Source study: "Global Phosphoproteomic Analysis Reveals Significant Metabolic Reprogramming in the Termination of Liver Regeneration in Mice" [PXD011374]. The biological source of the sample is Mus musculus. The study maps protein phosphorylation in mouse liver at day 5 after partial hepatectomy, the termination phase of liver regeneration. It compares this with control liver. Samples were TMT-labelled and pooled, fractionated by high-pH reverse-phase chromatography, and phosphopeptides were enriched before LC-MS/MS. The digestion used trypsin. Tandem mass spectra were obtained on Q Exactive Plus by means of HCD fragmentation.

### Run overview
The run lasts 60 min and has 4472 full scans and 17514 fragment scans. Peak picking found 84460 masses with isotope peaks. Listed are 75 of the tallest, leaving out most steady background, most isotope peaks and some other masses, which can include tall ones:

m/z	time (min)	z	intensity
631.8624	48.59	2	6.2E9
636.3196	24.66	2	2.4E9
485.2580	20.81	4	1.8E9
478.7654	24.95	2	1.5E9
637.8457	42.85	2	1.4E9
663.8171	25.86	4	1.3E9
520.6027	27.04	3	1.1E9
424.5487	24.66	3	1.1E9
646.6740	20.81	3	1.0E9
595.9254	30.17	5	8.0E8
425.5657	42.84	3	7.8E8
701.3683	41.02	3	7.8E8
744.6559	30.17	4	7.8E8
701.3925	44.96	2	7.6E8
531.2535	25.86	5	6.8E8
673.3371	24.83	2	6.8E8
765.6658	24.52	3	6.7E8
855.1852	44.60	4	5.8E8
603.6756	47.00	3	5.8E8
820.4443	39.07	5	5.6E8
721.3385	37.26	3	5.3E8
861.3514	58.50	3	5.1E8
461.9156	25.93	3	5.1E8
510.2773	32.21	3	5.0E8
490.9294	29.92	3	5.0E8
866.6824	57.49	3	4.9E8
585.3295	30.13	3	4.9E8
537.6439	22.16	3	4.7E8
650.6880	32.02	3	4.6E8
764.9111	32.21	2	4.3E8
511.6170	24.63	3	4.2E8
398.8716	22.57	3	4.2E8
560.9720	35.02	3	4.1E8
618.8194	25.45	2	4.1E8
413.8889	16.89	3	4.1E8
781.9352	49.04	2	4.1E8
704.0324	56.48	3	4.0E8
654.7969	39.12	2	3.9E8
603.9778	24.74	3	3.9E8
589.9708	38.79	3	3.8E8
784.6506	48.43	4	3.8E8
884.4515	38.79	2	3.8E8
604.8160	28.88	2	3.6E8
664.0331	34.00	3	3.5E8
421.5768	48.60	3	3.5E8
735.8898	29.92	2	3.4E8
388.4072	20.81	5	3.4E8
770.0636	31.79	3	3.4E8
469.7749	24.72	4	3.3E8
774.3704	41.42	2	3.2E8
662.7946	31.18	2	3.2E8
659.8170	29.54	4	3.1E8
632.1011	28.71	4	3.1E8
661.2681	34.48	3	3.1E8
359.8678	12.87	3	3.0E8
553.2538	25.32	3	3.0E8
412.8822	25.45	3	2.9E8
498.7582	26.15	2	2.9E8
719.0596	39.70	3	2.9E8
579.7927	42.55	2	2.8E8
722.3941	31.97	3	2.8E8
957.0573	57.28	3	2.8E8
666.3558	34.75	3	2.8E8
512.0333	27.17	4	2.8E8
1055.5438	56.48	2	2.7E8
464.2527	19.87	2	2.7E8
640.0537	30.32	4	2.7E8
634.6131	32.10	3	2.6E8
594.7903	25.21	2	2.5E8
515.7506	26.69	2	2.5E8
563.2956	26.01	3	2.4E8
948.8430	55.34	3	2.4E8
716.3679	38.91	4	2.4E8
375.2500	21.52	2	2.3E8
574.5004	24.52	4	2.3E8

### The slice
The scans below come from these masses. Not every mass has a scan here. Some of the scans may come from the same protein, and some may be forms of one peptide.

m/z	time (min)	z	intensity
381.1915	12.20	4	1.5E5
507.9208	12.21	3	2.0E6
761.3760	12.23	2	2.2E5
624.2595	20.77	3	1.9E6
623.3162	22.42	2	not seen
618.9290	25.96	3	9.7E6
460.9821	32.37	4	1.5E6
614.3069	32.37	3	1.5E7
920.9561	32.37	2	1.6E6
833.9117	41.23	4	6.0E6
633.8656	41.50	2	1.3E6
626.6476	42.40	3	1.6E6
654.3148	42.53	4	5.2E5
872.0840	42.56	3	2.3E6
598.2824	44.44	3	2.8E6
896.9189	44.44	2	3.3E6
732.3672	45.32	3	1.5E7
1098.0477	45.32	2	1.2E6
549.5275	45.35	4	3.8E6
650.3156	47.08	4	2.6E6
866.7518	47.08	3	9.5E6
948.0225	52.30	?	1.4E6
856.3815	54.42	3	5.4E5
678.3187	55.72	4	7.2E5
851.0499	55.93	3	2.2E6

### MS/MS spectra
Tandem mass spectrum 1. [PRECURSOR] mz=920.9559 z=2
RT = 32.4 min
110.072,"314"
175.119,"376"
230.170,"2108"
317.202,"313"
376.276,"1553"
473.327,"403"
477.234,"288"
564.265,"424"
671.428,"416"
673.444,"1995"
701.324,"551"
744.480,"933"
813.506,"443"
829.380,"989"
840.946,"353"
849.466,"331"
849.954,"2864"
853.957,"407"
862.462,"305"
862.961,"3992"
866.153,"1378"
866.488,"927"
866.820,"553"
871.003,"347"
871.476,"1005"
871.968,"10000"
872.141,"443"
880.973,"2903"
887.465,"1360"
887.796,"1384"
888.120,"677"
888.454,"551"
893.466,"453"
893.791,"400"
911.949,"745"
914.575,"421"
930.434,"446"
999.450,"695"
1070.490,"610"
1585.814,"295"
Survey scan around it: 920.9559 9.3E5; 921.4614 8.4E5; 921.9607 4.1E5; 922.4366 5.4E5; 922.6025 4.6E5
Call: (+229.16)-SC(+57.02)SHQTS(+79.97)APSLK(+229.16)
P(correct): 99%
Fragment matches:
376.28 y1
673.44 y4
744.48 y5
317.20 b1
477.23 b2
564.27 b3
701.32 b4
829.38 b5
930.43 b6
813.51 y6-H3PO4
893.47 y6-H2O
999.45 b7-H3PO4
1070.49 b8-H3PO4
871.97 precursor-H3PO4^2
911.95 precursor-H2O^2
110.07 imm(H)
230.17 intact tag

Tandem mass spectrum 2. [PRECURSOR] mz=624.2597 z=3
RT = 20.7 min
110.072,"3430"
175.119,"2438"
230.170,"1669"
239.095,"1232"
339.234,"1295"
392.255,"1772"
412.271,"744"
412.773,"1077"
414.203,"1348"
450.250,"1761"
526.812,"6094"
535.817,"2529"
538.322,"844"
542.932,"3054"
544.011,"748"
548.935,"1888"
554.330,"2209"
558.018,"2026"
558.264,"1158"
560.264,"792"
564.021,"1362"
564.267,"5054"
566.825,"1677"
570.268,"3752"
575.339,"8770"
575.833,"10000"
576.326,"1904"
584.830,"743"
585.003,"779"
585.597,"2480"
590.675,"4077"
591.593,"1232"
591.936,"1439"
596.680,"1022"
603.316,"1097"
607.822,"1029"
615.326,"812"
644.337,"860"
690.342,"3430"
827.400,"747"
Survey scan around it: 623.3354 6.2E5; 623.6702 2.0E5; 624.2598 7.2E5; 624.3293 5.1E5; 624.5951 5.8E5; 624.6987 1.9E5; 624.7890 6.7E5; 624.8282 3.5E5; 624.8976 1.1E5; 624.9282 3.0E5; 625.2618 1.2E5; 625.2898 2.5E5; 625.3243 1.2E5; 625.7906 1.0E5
Call: (+229.16)-HM(+15.99)S(+79.97)SM(+15.99)EHSEEGLR
P(correct): 55%
Alternatives: (+229.16)-HM(+15.99)SS(+79.97)M(+15.99)EHSEEGLR (35%)
The fragments leave the site open.
Fragment matches, taking the likeliest candidate:
175.12 y1
690.34 y6
827.40 y7
414.20 y7^2
339.23 a1
110.07 imm(H)
230.17 intact tag

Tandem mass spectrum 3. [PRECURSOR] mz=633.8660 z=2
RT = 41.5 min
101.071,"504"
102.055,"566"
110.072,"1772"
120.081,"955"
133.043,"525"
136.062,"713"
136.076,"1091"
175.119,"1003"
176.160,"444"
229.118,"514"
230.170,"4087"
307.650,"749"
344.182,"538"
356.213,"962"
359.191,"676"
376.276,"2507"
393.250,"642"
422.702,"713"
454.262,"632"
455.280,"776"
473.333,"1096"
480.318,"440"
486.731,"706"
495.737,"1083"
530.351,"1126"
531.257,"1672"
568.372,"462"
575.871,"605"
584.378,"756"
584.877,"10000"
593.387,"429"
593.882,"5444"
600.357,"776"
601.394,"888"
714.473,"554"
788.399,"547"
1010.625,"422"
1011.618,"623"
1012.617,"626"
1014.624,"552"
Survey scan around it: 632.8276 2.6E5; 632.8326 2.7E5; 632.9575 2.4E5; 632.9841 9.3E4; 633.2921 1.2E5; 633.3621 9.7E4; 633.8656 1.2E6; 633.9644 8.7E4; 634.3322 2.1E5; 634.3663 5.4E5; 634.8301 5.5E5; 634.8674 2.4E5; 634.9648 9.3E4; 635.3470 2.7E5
Call: (+229.16)-GS(+79.97)VLAGPK(+229.16)
P(correct): 99%
Fragment matches:
376.28 y1
473.33 y2
530.35 y3
601.39 y4
714.47 y5
356.21 b2-H3PO4
455.28 b3-H3PO4
568.37 b4-H3PO4
584.88 precursor-H3PO4^2
230.17 intact tag

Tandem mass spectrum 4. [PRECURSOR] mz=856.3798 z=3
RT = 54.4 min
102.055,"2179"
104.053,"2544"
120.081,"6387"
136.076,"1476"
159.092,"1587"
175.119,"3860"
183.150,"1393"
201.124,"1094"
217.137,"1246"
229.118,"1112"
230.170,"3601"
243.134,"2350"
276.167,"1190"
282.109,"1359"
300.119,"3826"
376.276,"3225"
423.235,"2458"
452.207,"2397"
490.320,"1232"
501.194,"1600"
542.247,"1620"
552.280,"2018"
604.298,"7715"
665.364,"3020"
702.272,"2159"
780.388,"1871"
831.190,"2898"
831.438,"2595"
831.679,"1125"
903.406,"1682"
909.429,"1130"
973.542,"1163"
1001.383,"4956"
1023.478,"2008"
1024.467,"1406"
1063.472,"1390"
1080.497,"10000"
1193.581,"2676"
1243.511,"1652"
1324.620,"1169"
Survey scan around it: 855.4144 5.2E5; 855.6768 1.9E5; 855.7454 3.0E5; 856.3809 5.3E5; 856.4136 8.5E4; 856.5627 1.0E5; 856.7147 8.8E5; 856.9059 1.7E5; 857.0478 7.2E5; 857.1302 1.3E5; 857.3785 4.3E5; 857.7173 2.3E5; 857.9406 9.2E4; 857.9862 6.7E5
Call: (+229.16)-SM(+15.99)S(+79.97)APSDLEMIGNEDLEFTR
P(correct): 65%
Alternatives: (+229.16)-S(+79.97)M(+15.99)SAPSDLEMIGNEDLEFTR (30%)
The fragments leave the site open.
Fragment matches, taking the likeliest candidate:
175.12 y1
276.17 y2
423.24 y3
552.28 y4
665.36 y5
780.39 y6
909.43 y7
1023.48 y8
1080.50 y9
1193.58 y10
1324.62 y11
702.27 b4
1001.38 b7
1243.51 b9
1063.47 y9-NH3
604.30 b4-H3PO4
903.41 b7-H3PO4
201.12 int DL-CO
229.12 int DL
243.13 int LE
282.11 int PSD-H2O
300.12 int PSD
542.25 int PSDLE
102.06 imm(E)
104.05 imm(M)
120.08 imm(F)
230.17 intact tag

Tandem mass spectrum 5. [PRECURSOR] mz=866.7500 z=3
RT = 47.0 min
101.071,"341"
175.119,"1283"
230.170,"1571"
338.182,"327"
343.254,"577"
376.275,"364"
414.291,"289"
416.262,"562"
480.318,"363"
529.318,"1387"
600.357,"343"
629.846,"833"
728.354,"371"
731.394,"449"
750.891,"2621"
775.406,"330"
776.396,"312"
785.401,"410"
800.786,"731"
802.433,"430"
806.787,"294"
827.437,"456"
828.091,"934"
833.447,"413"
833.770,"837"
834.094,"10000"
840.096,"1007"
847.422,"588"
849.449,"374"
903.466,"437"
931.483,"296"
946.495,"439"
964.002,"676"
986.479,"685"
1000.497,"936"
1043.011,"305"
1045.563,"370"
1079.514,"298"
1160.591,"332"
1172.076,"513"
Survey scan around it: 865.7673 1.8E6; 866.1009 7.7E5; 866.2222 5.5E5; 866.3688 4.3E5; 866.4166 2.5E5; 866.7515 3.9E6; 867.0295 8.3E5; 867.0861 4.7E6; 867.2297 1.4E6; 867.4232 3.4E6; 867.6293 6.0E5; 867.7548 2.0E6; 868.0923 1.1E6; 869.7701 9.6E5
Call: (+229.16)-LADAMAES(+79.97)PSRDVVGSGTELQR
P(correct): 99%
Fragment matches:
175.12 y1
416.26 y3
847.42 y8
946.50 y9
1045.56 y10
1160.59 y11
750.89 y14^2
343.25 b1
414.29 b2
529.32 b3
600.36 b4
731.39 b5
802.43 b6
931.48 b7
785.40 y15-H3PO4^2
986.48 y19-H3PO4^2
1079.51 y21-H3PO4^2
1000.50 b8-H3PO4
728.35 b12-H3PO4^2
1043.01 b19-H3PO4^2
834.09 precursor-H3PO4^3
101.07 imm(Q)
230.17 intact tag

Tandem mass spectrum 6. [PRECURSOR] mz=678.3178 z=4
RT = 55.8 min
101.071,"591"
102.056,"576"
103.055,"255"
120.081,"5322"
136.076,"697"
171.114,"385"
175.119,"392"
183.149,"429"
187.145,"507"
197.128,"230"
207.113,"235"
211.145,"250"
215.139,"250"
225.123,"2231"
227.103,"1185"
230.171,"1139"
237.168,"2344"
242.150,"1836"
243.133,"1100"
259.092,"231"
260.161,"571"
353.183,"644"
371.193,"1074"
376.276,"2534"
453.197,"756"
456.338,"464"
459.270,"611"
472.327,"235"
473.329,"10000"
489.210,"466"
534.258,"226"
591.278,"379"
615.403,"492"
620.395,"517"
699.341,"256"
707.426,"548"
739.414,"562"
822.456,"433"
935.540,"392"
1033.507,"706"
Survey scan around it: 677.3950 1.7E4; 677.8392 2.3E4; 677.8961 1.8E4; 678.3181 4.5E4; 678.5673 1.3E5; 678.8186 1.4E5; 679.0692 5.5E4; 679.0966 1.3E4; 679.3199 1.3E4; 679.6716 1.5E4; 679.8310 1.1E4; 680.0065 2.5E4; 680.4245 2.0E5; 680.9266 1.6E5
Call: (+42.01)-SLQYGAEET(+79.97)PLAGSYGAADSFPK(+229.16)
P(correct): 55%
Alternatives: (+42.01)-SLQYGAEETPLAGS(+79.97)YGAADSFPK(+229.16) (30%); (+42.01)-SLQYGAEETPLAGSY(+79.97)GAADSFPK(+229.16) (5%)
The fragments leave the site open.
Fragment matches, taking the likeliest candidate:
376.28 y1
473.33 y2
237.17 y2^2
620.40 y3
707.43 y4
822.46 y5
243.13 b2
371.19 b3
534.26 b4
591.28 b5
225.12 b2-H2O
353.18 b3-H2O
102.06 a1
215.14 a2
183.15 int PL-CO
211.15 int PL
242.15 int LQ
259.09 int EE
101.07 imm(Q)
120.08 imm(F)
136.08 imm(Y)
230.17 intact tag

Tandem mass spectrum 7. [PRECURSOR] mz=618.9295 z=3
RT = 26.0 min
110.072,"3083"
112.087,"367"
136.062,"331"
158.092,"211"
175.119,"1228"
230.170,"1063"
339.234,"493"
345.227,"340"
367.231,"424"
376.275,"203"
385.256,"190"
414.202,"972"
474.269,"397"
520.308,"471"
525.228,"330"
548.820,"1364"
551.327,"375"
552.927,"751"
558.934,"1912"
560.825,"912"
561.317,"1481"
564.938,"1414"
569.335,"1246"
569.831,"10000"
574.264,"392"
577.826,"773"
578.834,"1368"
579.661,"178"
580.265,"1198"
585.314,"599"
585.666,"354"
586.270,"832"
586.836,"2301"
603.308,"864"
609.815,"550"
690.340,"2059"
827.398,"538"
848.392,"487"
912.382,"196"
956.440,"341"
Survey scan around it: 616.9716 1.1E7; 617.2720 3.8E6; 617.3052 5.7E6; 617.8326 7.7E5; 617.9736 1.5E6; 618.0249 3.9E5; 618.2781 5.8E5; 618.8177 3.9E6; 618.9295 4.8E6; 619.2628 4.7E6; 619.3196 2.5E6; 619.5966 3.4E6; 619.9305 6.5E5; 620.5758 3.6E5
Call: (+229.16)-HMSS(+79.97)M(+15.99)EHSEEGLR
P(correct): 45%
Alternatives: (+229.16)-HM(+15.99)S(+79.97)SMEHSEEGLR (30%); (+229.16)-HM(+15.99)SS(+79.97)MEHSEEGLR (25%)
The fragments leave the site open.
Fragment matches, taking the likeliest candidate:
175.12 y1
345.23 y3
474.27 y4
603.31 y5
690.34 y6
827.40 y7
414.20 y7^2
956.44 y8
367.23 b1
158.09 y1-NH3
339.23 a1
586.27 precursor-H3PO4^3
110.07 imm(H)
112.09 imm(R-NH3)
230.17 intact tag

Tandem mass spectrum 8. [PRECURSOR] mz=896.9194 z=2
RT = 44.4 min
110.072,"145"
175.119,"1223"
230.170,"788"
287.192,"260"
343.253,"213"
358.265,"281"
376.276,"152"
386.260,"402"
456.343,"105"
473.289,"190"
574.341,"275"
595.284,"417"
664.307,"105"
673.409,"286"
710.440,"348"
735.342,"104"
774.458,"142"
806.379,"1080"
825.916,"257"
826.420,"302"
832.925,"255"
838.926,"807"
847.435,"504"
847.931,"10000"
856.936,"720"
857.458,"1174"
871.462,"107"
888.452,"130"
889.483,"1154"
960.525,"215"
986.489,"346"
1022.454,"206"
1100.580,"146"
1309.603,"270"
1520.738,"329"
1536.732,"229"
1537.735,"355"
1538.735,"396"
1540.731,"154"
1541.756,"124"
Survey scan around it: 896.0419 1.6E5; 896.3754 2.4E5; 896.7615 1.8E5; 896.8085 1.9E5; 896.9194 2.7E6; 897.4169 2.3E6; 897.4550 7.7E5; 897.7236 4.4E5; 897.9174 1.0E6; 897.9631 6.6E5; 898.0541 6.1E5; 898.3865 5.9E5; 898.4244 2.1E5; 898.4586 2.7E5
Call: (+229.16)-GVSTVTDAAS(+79.97)GTFDR
P(correct): 98%
Fragment matches:
175.12 y1
595.28 y5
287.19 b1
386.26 b2
473.29 b3
574.34 b4
673.41 b5
774.46 b6
889.48 b7
960.53 b8
664.31 y6-H3PO4
735.34 y7-H3PO4
806.38 y8-H3PO4
1022.45 y10-H3PO4
1309.60 y13-H3PO4
1100.58 b10-H3PO4
1520.74 b14-H3PO4
358.27 a2
847.93 precursor-H3PO4^2
230.17 intact tag

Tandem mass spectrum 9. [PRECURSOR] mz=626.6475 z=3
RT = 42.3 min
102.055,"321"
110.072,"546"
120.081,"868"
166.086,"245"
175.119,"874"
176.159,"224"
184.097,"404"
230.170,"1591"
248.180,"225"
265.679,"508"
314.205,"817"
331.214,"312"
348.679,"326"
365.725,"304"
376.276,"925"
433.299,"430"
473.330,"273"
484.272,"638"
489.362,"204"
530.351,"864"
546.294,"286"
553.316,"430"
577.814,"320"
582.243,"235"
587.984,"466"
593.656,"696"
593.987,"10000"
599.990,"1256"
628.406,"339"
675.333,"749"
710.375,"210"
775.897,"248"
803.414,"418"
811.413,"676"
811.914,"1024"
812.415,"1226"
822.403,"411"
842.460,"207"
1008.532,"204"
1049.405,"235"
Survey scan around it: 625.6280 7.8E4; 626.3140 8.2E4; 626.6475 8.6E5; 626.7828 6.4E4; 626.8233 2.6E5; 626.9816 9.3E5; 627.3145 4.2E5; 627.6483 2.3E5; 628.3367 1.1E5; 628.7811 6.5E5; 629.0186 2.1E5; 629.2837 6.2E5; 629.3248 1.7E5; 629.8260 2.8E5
Call: (+229.16)-MGQEFVES(+79.97)K(+229.16)ER
P(correct): 99%
Fragment matches:
175.12 y1
331.21 y3^2
546.29 b3
675.33 b4
822.40 b5
365.73 y4-H3PO4^2
553.32 y7-H3PO4^2
710.38 y10-H3PO4^2
803.41 b10-H3PO4^2
593.99 precursor-H3PO4^3
102.06 imm(E)
120.08 imm(F)
230.17 intact tag

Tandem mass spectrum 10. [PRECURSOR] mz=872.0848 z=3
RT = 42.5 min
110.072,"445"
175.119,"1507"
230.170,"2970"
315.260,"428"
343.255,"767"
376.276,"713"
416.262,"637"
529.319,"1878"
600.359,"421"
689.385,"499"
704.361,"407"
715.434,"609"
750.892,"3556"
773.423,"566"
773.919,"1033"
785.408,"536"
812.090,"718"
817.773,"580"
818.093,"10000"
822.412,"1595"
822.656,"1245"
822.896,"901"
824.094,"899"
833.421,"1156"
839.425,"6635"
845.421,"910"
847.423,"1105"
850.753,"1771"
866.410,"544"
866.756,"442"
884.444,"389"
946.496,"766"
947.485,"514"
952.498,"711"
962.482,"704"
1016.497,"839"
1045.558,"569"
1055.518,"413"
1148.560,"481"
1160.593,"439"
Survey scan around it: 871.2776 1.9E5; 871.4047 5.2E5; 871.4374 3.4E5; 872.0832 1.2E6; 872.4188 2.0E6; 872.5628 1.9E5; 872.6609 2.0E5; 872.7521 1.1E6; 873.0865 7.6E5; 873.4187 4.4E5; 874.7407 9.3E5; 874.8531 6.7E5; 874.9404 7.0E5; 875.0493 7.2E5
Compared with scan 5, this peptide measures about 16.00 Da heavier. The peaks in common include scan 5's b4, y1, y3, y8, y9, y10, y11 and y14^2.
Call: (+229.16)-LADAM(+15.99)AES(+79.97)PSRDVVGSGTELQR
P(correct): 99%
Fragment matches:
175.12 y1
416.26 y3
847.42 y8
946.50 y9
1045.56 y10
1160.59 y11
750.89 y14^2
343.26 b1
529.32 b3
600.36 b4
785.41 y15-H3PO4^2
1016.50 b8-H3PO4
315.26 a1
839.43 precursor-H3PO4^3
850.75 precursor-CH4SO^3
866.41 precursor-NH3^3
230.17 intact tag

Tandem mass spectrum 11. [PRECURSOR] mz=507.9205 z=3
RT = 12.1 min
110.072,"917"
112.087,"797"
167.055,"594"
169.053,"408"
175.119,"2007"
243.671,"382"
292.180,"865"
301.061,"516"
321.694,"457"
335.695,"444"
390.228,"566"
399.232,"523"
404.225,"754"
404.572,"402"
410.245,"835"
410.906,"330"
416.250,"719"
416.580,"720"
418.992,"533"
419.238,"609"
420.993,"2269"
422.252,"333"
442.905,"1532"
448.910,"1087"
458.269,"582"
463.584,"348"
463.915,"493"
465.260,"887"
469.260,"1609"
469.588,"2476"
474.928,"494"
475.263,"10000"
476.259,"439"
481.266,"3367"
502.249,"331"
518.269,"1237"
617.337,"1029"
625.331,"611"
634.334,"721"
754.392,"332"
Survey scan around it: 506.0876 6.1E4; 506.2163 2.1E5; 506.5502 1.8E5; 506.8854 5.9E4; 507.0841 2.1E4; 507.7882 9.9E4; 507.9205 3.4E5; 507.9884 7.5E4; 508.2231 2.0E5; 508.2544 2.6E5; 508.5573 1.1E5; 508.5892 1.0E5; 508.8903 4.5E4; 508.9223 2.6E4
Call: (+229.16)-RQS(+79.97)SHVQSQR
P(correct): 85%
Alternatives: (+229.16)-RQSS(+79.97)HVQSQR (10%)
The fragments leave the site open.
Fragment matches, taking the likeliest candidate:
175.12 y1
518.27 y4
617.34 y5
754.39 y6
292.18 b3-H3PO4^2
335.70 b4-H3PO4^2
404.23 b5-H3PO4^2
625.33 b9-H3PO4^2
475.26 precursor-H3PO4^3
502.25 precursor-NH3^3
110.07 imm(H)
112.09 imm(R-NH3)

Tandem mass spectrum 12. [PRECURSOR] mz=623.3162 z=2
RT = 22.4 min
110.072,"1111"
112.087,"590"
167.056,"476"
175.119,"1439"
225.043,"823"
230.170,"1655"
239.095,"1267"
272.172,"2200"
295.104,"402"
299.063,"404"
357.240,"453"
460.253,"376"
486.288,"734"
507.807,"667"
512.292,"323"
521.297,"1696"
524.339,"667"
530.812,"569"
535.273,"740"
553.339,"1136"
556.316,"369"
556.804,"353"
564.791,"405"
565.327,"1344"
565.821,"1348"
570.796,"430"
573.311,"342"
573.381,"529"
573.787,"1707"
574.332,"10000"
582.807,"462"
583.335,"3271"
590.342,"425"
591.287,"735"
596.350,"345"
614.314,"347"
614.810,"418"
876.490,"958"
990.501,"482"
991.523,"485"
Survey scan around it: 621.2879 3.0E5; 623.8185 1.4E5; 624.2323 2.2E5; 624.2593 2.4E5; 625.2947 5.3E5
Call: unassigned

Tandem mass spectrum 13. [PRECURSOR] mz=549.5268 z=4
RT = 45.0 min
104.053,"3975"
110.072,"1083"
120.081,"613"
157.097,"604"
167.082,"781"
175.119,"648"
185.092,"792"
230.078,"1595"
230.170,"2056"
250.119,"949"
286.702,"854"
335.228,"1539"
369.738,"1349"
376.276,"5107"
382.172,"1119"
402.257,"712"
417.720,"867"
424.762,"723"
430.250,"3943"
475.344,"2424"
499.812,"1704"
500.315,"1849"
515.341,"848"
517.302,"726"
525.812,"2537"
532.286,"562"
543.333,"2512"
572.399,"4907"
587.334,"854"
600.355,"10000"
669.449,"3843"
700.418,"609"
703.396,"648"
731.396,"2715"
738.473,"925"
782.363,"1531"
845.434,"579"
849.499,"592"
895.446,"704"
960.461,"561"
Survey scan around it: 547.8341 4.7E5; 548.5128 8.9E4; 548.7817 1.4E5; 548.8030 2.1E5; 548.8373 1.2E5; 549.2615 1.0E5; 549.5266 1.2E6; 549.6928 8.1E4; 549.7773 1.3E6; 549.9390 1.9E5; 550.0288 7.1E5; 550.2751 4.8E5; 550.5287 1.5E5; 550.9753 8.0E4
Call: (+229.16)-AELGMNDSPSQS(+79.97)PPVK(+229.16)
P(correct): 95%
Fragment matches:
376.28 y1
475.34 y2
572.40 y3
286.70 y3^2
669.45 y4
335.23 y4^2
430.25 b2
543.33 b3
600.36 b4
731.40 b5
845.43 b6
960.46 b7
738.47 y5-H3PO4
369.74 y5-H3PO4^2
525.81 y8-H3PO4^2
402.26 a2
515.34 a3
703.40 a5
157.10 int SP-CO
167.08 int SP-H2O
185.09 int SP
230.08 int ND
104.05 imm(M)
230.17 intact tag

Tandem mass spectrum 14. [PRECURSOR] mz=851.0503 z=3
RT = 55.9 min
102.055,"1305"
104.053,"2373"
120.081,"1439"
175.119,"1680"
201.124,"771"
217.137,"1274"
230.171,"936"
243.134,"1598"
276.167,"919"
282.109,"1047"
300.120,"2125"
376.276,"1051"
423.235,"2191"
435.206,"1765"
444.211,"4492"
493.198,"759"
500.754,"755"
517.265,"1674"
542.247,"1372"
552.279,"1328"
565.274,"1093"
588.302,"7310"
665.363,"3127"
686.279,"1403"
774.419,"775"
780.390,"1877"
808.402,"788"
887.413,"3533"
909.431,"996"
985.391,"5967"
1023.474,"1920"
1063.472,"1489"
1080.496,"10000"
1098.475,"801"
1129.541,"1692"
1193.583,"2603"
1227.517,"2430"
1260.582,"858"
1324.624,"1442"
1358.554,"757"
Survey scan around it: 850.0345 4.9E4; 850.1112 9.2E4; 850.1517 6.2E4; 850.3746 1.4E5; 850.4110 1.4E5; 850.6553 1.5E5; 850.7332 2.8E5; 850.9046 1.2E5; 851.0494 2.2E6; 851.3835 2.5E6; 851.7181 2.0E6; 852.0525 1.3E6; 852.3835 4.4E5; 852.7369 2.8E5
Call: (+229.16)-SMS(+79.97)APSDLEMIGNEDLEFTR
P(correct): 50%
Alternatives: (+229.16)-S(+79.97)MSAPSDLEMIGNEDLEFTR (50%)
The fragments leave the site open.
Fragment matches, taking the likeliest candidate:
175.12 y1
276.17 y2
423.24 y3
552.28 y4
665.36 y5
780.39 y6
909.43 y7
1023.47 y8
1080.50 y9
1193.58 y10
1324.62 y11
686.28 b4
985.39 b7
1098.48 b8
1227.52 b9
1358.55 b10
1063.47 y9-NH3
517.27 b3-H3PO4
588.30 b4-H3PO4
887.41 b7-H3PO4
1129.54 b9-H3PO4
1260.58 b10-H3PO4
243.13 int LE
282.11 int PSD-H2O
300.12 int PSD
542.25 int PSDLE
102.06 imm(E)
104.05 imm(M)
120.08 imm(F)
230.17 intact tag

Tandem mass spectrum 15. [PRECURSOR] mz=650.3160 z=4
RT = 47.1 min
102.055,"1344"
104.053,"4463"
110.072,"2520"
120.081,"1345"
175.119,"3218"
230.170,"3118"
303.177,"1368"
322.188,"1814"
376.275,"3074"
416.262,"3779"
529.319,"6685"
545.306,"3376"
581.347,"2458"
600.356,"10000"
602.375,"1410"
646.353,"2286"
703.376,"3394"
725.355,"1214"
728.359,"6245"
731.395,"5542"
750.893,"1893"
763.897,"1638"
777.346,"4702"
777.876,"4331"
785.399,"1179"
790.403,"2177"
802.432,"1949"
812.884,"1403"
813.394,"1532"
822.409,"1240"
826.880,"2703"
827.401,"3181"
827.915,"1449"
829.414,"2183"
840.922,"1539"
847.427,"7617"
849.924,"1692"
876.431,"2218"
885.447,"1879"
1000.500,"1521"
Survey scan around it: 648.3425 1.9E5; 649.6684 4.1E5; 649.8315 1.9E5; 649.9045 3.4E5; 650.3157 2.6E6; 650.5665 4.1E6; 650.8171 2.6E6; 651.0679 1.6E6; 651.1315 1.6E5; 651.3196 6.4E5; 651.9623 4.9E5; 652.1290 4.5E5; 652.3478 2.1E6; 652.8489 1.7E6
Same neutral mass as scan 5, at another charge and at about the same time. The peaks in common include that scan's b3, b4, b5, b6, y1, y3, y8 and y14^2.
Call: (+229.16)-LADAMAES(+79.97)PSRDVVGSGTELQR
P(correct): 98%
Fragment matches:
175.12 y1
303.18 y2
416.26 y3
545.31 y4
646.35 y5
703.38 y6
790.40 y7
847.43 y8
750.89 y14^2
529.32 b3
600.36 b4
731.40 b5
802.43 b6
777.35 b12^2
826.88 b13^2
829.41 y8-H2O
785.40 y15-H3PO4^2
849.92 y16-H3PO4^2
885.45 y17-H3PO4^2
1000.50 b8-H3PO4
728.36 b12-H3PO4^2
102.06 imm(E)
104.05 imm(M)
230.17 intact tag

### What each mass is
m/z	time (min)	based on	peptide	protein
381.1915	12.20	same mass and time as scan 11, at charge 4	(+229.16)-RQS(+79.97)SHVQSQR (site uncertain)	Stom
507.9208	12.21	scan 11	(+229.16)-RQS(+79.97)SHVQSQR (site uncertain)	Stom
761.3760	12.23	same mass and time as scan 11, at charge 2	(+229.16)-RQS(+79.97)SHVQSQR (site uncertain)	Stom
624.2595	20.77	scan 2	(+229.16)-HM(+15.99)S(+79.97)SM(+15.99)EHSEEGLR (site uncertain)	Bcas3
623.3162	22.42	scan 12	unknown	-
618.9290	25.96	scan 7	(+229.16)-HMSS(+79.97)M(+15.99)EHSEEGLR (site uncertain)	Bcas3
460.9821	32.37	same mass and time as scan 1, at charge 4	(+229.16)-SC(+57.02)SHQTS(+79.97)APSLK(+229.16)	Rragc
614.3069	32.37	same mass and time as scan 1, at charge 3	(+229.16)-SC(+57.02)SHQTS(+79.97)APSLK(+229.16)	Rragc
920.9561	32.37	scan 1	(+229.16)-SC(+57.02)SHQTS(+79.97)APSLK(+229.16)	Rragc
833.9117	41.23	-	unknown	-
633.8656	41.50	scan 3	(+229.16)-GS(+79.97)VLAGPK(+229.16)	Wasf2
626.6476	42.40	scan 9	(+229.16)-MGQEFVES(+79.97)K(+229.16)ER	Wasf2
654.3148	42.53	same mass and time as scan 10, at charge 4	(+229.16)-LADAM(+15.99)AES(+79.97)PSRDVVGSGTELQR	Bcas3
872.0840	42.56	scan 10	(+229.16)-LADAM(+15.99)AES(+79.97)PSRDVVGSGTELQR	Bcas3
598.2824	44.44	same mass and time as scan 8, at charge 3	(+229.16)-GVSTVTDAAS(+79.97)GTFDR	Bcas3
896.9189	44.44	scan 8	(+229.16)-GVSTVTDAAS(+79.97)GTFDR	Bcas3
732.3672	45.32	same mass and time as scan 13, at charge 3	(+229.16)-AELGMNDSPSQS(+79.97)PPVK(+229.16)	Acss2
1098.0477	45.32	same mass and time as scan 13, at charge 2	(+229.16)-AELGMNDSPSQS(+79.97)PPVK(+229.16)	Acss2
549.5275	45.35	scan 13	(+229.16)-AELGMNDSPSQS(+79.97)PPVK(+229.16)	Acss2
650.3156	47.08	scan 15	(+229.16)-LADAMAES(+79.97)PSRDVVGSGTELQR	Bcas3
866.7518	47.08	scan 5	(+229.16)-LADAMAES(+79.97)PSRDVVGSGTELQR	Bcas3
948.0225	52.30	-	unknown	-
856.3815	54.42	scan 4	(+229.16)-SM(+15.99)S(+79.97)APSDLEMIGNEDLEFTR (site uncertain)	Hectd4
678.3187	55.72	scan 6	(+42.01)-SLQYGAEET(+79.97)PLAGSYGAADSFPK(+229.16) (site uncertain)	Rragc
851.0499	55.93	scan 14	(+229.16)-SMS(+79.97)APSDLEMIGNEDLEFTR (site uncertain)	Hectd4

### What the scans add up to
- Scans 1 and 6: 2 peptides of Ras-related GTP-binding protein C (Rragc, Q99K70). These scans cover residues 2-24 and 375-386 of its 398 residues.
- Scans 2, 5, 7, 8, 10 and 15: 3 peptides of BCAS3 microtubule associated cell migration factor (Bcas3, Q8CCN5). These scans cover residues 814-828, 847-859 and 862-883 of its 928 residues.
- Scans 3 and 9: 2 peptides of Actin-binding protein WASF2 (Wasf2, Q8BH43). These scans cover residues 208-218 and 283-290 of its 497 residues.